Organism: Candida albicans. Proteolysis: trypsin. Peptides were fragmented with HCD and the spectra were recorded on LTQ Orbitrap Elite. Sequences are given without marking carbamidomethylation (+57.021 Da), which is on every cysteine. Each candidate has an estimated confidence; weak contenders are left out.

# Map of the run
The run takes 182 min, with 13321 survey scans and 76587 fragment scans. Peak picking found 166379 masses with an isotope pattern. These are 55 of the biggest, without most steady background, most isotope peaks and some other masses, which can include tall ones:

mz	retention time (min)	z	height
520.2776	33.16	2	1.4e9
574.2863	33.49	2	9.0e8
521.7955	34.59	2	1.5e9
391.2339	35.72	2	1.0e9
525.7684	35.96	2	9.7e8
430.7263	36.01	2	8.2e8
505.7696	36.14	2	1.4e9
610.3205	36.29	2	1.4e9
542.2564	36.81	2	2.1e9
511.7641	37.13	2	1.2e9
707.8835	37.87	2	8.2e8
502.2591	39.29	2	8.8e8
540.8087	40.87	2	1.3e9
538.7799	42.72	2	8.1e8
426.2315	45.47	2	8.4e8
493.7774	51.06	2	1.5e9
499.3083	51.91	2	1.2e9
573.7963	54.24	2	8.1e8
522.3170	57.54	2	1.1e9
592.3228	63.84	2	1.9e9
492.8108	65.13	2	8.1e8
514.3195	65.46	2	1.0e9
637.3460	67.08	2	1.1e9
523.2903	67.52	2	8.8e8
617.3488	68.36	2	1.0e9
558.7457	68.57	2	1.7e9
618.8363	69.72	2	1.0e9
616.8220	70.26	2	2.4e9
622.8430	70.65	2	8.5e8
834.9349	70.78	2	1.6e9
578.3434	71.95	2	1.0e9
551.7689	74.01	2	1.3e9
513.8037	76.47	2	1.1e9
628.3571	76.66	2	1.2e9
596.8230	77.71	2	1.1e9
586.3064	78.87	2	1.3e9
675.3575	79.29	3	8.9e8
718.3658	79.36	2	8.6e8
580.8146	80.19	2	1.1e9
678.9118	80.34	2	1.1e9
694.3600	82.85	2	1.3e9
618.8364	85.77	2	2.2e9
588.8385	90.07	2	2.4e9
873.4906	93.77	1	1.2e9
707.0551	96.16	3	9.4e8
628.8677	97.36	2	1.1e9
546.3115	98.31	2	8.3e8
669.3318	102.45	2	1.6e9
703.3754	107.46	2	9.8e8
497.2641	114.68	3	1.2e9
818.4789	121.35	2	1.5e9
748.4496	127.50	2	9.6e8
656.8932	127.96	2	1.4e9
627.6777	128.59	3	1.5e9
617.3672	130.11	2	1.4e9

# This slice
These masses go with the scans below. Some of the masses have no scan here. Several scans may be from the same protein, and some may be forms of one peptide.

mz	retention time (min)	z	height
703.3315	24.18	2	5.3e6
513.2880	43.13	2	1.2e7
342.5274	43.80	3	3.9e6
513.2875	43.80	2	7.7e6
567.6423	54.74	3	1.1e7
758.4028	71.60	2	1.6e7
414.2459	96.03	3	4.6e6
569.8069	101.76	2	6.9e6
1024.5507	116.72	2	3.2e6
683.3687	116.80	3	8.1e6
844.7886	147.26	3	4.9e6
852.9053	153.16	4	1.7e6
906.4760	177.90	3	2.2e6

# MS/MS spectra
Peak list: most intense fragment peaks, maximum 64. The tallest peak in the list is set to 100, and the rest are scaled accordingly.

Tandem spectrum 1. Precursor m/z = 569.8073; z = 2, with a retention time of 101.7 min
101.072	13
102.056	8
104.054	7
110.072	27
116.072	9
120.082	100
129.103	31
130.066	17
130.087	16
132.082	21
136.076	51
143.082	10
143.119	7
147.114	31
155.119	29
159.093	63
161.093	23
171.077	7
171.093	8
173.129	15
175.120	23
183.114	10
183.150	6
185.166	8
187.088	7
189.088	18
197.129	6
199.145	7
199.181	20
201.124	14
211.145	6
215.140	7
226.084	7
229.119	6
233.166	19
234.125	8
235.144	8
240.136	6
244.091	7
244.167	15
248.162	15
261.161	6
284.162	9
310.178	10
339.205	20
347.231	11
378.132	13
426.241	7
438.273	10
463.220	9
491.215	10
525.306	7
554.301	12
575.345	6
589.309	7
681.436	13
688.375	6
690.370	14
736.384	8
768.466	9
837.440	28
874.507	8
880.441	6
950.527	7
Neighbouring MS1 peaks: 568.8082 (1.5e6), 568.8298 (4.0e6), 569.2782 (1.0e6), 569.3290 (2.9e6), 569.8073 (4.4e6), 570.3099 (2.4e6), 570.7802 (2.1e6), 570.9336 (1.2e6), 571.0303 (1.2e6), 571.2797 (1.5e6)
Annotation: 120.082 (imm(F)) | 129.103 (y1-H2O+) | 130.087 (y1-NH3+) | 147.114 (y1+) | 161.093 (a2+) | 171.077 (b2-H2O+) | 189.088 (b2+) | 248.162 (y2+) | 284.162 (b3-H2O+) | 347.231 (y3+) | 378.132 (internal-FDD) | 463.220 (internal-SIFD) | 491.215 (internal-IFDD) | 575.345 (y5+) | 690.370 (y6+) | 837.440 (y7+) | 950.527 (y8+)
Sequences that fit:
* TSIFDDIVTK (prob. 99%)
From: Coatomer subunit epsilon (CAALFM_C500080CA, A0A1D8PMT6)

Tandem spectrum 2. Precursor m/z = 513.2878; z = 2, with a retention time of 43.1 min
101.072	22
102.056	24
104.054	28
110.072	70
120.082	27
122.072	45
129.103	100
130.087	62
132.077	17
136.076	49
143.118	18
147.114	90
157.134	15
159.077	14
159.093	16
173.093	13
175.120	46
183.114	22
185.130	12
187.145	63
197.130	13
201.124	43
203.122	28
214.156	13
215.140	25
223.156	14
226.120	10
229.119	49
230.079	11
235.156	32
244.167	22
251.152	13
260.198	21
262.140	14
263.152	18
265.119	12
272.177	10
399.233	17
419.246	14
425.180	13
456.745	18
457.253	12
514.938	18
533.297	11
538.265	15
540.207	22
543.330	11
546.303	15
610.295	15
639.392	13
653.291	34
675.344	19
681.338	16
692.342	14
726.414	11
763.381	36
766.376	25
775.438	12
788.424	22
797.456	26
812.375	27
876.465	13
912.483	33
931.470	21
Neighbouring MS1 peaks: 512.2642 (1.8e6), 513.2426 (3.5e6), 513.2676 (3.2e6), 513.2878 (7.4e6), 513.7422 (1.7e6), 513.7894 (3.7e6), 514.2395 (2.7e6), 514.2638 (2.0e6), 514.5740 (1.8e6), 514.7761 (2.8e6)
Annotation: 102.056 (imm(E)) | 110.072 (imm(H)) | 129.103 (y1-H2O+) | 130.087 (y1-NH3+) | 147.114 (y1+) | 201.124 (a2+) | 229.119 (b2+) | 260.198 (y2+) | 399.233 (y7++) | 425.180 (internal-ASHE) | 456.745 (y8++) | 639.392 (y5+) | 653.291 (b6+) | 726.414 (y6+) | 766.376 (b7+) | 797.456 (y7+) | 912.483 (y8+)
Sequences that fit:
* LDASHELLK (prob. 99%)
From: Coatomer subunit epsilon (CAALFM_C500080CA, A0A1D8PMT6)

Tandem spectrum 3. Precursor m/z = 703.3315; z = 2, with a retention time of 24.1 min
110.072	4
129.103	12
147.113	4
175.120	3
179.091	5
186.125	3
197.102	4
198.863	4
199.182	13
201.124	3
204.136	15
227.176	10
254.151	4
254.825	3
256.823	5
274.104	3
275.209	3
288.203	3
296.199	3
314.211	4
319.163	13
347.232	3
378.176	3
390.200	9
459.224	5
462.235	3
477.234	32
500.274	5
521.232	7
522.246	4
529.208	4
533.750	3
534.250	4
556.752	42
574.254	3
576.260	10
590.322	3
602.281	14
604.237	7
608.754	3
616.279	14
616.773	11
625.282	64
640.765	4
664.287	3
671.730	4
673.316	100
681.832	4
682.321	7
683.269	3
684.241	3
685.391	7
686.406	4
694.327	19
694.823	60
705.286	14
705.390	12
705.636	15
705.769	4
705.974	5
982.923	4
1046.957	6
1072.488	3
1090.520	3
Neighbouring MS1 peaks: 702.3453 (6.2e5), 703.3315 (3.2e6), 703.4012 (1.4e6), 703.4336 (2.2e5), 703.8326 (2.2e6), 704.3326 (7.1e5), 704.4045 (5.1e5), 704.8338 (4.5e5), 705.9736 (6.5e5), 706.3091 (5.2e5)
Annotation: none
Sequences that fit: unidentified

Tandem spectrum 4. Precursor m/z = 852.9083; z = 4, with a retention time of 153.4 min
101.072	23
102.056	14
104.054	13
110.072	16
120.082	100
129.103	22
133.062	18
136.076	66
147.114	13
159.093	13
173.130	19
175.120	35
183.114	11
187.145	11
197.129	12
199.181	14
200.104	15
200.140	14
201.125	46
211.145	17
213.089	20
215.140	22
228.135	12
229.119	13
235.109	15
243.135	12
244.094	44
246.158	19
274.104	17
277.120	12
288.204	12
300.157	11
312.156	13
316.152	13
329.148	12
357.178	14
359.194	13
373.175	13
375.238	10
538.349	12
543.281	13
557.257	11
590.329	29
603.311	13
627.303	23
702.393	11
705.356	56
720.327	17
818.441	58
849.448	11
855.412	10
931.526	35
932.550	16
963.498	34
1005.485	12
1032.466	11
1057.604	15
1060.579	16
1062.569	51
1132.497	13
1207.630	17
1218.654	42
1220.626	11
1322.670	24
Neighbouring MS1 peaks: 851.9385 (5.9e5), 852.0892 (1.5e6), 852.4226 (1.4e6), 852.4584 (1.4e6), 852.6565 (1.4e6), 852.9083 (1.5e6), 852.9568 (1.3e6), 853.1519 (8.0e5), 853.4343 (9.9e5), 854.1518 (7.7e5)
Annotation: 101.072 (imm(Q)) | 102.056 (imm(E)) | 104.054 (imm(M)) | 110.072 (imm(H)) | 136.076 (imm(Y)) | 175.120 (y1+) | 244.094 (b2+) | 288.204 (y2+) | 357.178 (b3+) | 538.349 (y4+)
Sequences that fit:
* DQIIYPHTYTEMLEMGYNDDYLYHILR at M+2 (prob. 60%)
From: ATP-binding cassette long-chain fatty acid transporter (PXA1, A0A1D8PRN3), if the peptide is right

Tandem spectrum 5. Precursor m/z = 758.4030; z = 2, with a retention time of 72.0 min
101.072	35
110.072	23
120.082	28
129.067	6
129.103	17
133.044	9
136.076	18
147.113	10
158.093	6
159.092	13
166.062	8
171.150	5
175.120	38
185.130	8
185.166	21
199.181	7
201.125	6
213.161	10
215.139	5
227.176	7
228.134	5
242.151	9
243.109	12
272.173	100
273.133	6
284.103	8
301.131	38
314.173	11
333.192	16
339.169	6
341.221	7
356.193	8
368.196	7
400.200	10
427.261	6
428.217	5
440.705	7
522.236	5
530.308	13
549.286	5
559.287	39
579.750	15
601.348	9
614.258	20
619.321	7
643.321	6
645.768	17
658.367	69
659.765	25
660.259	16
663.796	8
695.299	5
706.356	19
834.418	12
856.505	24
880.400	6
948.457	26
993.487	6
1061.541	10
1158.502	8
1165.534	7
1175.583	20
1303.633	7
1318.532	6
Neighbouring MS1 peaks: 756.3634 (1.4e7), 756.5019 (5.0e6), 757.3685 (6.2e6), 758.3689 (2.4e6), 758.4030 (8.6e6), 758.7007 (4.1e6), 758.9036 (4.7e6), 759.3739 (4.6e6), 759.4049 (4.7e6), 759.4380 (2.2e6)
Annotation: 101.072 (imm(Q)) | 120.082 (imm(F)) | 158.093 (y1-NH3+) | 175.120 (y1+) | 185.166 (a2+) | 213.161 (b2+) | 333.192 (y3+) | 341.221 (b3+) | 356.193 (internal-LQN) | 559.287 (y5+) | 643.321 (y11-H2O++) | 706.356 (y6+) | 834.418 (y7+) | 948.457 (y8+) | 1061.541 (y9+) | 1175.583 (y10+) | 1303.633 (y11+)
Sequences that fit:
* VLQNLNQFPESAR (prob. 99%)
From: Coatomer subunit epsilon (CAALFM_C500080CA, A0A1D8PMT6)
Probable co-eluting peptide: YHVVDHEYDCVVVGAGGAGLR [z=3] - 301.131 (b2+) | 400.200 (b3+) | 530.308 (y6+) | 601.348 (y7+) | 658.367 (y8+) | 856.505 (y10+) | 880.400 (b7+) | 1318.532 (b10+)

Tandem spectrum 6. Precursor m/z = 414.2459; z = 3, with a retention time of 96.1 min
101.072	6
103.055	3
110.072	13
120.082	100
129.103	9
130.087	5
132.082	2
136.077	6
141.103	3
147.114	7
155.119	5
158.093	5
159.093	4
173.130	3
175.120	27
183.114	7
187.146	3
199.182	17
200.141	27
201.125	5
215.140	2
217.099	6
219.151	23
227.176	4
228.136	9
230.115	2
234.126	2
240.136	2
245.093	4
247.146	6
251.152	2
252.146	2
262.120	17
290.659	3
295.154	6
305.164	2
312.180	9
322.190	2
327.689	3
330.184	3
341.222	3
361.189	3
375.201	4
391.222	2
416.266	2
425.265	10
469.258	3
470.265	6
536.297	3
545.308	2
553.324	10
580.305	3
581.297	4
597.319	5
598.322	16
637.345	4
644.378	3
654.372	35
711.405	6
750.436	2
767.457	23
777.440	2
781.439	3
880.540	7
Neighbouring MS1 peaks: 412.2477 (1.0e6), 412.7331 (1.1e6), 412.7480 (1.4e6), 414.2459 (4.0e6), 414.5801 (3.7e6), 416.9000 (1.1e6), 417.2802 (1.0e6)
Annotation: 101.072 (imm(Q)) | 110.072 (imm(H)) | 120.082 (imm(F)) | 158.093 (y1-NH3+) | 175.120 (y1+) | 187.146 (internal-LT-CO) | 199.182 (internal-LL-CO) | 200.141 (internal-NL-CO) | 215.140 (internal-LT) | 219.151 (a2+) | 227.176 (internal-LL) | 228.136 (internal-NL) | 230.115 (internal-TQ) | 234.126 (internal-FN-CO) | 247.146 (b2+) | 251.152 (internal-LH) | 262.120 (internal-FN) | 295.154 (y2-NH3+) | 312.180 (y2+) | 327.689 (y5++) | 341.222 (internal-NLL) | 361.189 (b3+) | 425.265 (y3+) | 536.297 (y4-NH3+) | 553.324 (y4+) | 637.345 (y5-NH3+) | 654.372 (y5+) | 750.436 (y6-NH3+) | 767.457 (y6+) | 880.540 (y7+)
Sequences that fit:
* VFNLLTQLHR (prob. 99%)
From: ATP-binding cassette long-chain fatty acid transporter (PXA1, A0A1D8PRN3)

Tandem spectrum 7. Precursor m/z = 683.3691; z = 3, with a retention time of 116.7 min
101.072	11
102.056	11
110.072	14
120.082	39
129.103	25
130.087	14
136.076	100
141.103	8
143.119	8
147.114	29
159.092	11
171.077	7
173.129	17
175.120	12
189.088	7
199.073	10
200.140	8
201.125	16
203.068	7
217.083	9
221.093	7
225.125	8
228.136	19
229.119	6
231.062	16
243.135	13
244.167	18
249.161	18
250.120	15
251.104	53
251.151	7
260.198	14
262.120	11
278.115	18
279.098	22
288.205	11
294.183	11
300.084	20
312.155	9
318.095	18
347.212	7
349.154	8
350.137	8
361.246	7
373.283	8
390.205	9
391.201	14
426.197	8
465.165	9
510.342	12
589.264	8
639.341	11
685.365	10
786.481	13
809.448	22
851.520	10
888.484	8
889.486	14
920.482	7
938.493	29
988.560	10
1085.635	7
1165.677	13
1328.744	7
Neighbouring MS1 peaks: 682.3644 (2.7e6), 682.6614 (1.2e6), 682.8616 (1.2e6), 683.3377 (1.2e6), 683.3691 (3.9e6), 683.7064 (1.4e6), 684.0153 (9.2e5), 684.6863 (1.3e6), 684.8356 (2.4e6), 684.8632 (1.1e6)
Annotation: 102.056 (a1+) | 110.072 (imm(H)) | 129.103 (y1-H2O+) | 130.087 (y1-NH3+) | 136.076 (imm(Y)) | 147.114 (y1+) | 189.088 (a2+) | 199.073 (b2-H2O+) | 217.083 (b2+) | 260.198 (y2+) | 278.115 (internal-YGG) | 312.155 (b3-H2O+) | 373.283 (y3+) | 391.201 (internal-INY) | 426.197 (b4-H2O+) | 510.342 (y4+) | 589.264 (b5-H2O+) | 851.520 (y7+) | 1165.677 (y11+) | 1328.744 (y12+)
Sequences that fit:
* ESINYLYGGSLNNIHLLK (prob. 90%)
From: ER membrane protein complex subunit 1 (CAALFM_C501410CA, A0A1D8PN56)

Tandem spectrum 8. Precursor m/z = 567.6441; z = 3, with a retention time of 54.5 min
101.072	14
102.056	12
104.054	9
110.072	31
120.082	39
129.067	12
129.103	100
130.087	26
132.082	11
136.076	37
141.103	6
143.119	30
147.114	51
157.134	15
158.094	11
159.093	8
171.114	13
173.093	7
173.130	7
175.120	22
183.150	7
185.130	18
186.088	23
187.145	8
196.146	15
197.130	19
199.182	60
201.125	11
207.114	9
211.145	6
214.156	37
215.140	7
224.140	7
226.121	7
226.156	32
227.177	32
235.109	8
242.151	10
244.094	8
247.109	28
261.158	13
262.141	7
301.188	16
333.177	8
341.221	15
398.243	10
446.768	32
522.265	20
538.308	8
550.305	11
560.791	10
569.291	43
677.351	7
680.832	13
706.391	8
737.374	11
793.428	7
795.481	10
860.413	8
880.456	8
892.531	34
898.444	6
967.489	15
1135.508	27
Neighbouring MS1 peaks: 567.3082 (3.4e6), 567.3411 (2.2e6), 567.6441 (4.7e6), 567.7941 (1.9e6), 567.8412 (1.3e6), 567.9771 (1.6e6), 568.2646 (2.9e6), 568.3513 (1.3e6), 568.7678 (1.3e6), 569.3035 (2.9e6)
Annotation: 101.072 (imm(Q)) | 129.103 (y1-H2O+) | 130.087 (y1-NH3+) | 136.076 (imm(Y)) | 147.114 (y1+) | 199.182 (a2+) | 227.177 (b2+) | 262.141 (y2+) | 333.177 (y3+) | 680.832 (y12++) | 737.374 (y13++) | 1135.508 (y10+)
Sequences that fit:
* IIIPKPNNDQYAADK at M+1 (prob. 90%)
From: ATP-binding cassette long-chain fatty acid transporter (PXA1, A0A1D8PRN3)

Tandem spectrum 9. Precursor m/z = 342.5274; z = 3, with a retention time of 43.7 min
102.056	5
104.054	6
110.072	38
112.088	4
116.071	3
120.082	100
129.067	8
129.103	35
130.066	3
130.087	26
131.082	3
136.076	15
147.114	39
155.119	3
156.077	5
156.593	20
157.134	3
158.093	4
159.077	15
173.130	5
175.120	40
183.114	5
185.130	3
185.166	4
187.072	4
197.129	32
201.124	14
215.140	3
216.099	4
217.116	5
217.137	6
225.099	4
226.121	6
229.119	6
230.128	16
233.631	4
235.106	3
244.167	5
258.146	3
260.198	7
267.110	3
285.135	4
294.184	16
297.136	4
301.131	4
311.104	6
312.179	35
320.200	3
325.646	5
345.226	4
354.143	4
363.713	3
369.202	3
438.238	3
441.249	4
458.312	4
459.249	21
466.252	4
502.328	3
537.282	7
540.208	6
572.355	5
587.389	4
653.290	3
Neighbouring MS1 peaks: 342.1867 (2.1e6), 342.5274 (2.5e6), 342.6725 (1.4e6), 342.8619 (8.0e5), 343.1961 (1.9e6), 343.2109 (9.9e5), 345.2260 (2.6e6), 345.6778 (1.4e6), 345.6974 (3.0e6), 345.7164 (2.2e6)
Same neutral mass as scan 2, at another charge. The peaks in common include scan 2's b2+, b6+, y1+ and y2+.
Annotation: 102.056 (imm(E)) | 110.072 (imm(H)) | 129.103 (y1-H2O+) | 130.087 (y1-NH3+) | 147.114 (y1+) | 201.124 (a2+) | 229.119 (b2+) | 260.198 (y2+) | 320.200 (y5++) | 354.143 (internal-SHE) | 363.713 (y6++) | 502.328 (y4+) | 653.290 (b6+)
Sequences that fit:
* LDASHELLK (prob. 99%)
From: Coatomer subunit epsilon (CAALFM_C500080CA, A0A1D8PMT6)

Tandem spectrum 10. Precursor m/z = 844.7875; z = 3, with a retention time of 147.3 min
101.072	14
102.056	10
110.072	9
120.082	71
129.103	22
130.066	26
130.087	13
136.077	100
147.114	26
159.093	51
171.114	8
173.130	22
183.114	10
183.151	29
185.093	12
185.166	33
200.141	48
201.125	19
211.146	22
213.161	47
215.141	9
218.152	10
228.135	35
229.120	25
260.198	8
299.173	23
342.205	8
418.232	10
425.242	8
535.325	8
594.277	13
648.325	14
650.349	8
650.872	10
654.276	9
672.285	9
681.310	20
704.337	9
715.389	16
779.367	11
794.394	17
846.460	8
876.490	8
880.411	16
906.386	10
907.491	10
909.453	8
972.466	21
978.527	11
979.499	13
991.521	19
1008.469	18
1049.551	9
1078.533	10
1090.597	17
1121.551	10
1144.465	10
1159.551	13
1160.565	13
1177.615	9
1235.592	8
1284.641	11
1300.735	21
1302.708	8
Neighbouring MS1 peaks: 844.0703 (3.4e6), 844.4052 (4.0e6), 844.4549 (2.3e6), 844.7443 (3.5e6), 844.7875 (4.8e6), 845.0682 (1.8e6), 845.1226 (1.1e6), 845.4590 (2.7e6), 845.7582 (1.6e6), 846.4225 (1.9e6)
Annotation: 101.072 (imm(Q)) | 102.056 (imm(E)) | 120.082 (imm(F)) | 129.103 (y1-H2O+) | 130.087 (y1-NH3+) | 136.077 (imm(Y)) | 147.114 (y1+) | 185.166 (a2+) | 213.161 (b2+) | 260.198 (y2+) | 425.242 (internal-PLVD) | 535.325 (y4+) | 650.872 (y11++) | 876.490 (y7+) | 979.499 (b10-H2O+) | 991.521 (y8+) | 1090.597 (y9+) | 1300.735 (y11+)
Sequences that fit:
* VIIPTAEGSEYAPLVDNLNFQLK at M+1 (prob. 90%)
From: ATP-binding cassette long-chain fatty acid transporter (PXA1, A0A1D8PRN3)

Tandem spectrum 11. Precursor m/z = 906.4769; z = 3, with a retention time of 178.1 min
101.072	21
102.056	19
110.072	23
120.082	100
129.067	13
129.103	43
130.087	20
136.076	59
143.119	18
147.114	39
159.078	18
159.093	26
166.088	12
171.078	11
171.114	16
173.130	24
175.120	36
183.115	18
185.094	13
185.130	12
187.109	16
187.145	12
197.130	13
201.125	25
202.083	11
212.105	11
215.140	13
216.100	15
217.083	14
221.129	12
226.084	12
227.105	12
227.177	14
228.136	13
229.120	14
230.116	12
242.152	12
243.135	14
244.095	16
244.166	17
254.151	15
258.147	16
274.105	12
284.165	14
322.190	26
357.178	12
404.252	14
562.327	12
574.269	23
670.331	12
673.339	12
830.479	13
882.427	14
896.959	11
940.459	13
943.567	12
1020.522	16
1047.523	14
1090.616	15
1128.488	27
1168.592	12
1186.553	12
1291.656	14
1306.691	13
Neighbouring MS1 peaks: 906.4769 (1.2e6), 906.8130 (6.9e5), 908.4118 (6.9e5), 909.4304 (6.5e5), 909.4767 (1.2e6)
Annotation: none
Sequences that fit: not identified

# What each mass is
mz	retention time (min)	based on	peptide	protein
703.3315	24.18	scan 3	unlabelled	-
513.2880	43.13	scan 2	LDASHELLK	Coatomer subunit epsilon (A0A1D8PMT6)
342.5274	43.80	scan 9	LDASHELLK	Coatomer subunit epsilon (A0A1D8PMT6)
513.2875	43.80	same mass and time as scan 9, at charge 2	LDASHELLK	Coatomer subunit epsilon (A0A1D8PMT6)
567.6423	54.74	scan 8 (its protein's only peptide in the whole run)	IIIPKPNNDQYAADK at M+1	PXA1 (rests on one peptide)
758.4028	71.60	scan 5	VLQNLNQFPESAR	Coatomer subunit epsilon (A0A1D8PMT6)
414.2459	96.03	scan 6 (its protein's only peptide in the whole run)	VFNLLTQLHR	PXA1 (rests on one peptide)
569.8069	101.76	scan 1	TSIFDDIVTK	Coatomer subunit epsilon (A0A1D8PMT6)
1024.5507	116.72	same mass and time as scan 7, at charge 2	ESINYLYGGSLNNIHLLK	ER membrane protein complex subunit 1 (A0A1D8PN56)
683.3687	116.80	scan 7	ESINYLYGGSLNNIHLLK	ER membrane protein complex subunit 1 (A0A1D8PN56)
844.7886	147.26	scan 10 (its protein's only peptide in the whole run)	VIIPTAEGSEYAPLVDNLNFQLK at M+1	PXA1 (rests on one peptide)
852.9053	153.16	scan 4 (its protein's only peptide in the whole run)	DQIIYPHTYTEMLEMGYNDDYLYHILR at M+2 (uncertain)	PXA1, if the peptide is right (rests on one peptide)
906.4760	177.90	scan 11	unlabelled	-

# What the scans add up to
- Scans 1, 2, 5 and 9: 3 peptides of Coatomer subunit epsilon (CAALFM_C500080CA, A0A1D8PMT6). These scans cover residues 165-177, 285-293 and 299-308 of its 311 residues.
- Scans 6, 8 and 10: 3 peptides of ATP-binding cassette long-chain fatty acid transporter (PXA1, A0A1D8PRN3). These scans cover residues 110-124, 513-522 and 558-580 of its 765 residues. Scan 4 may belong here too.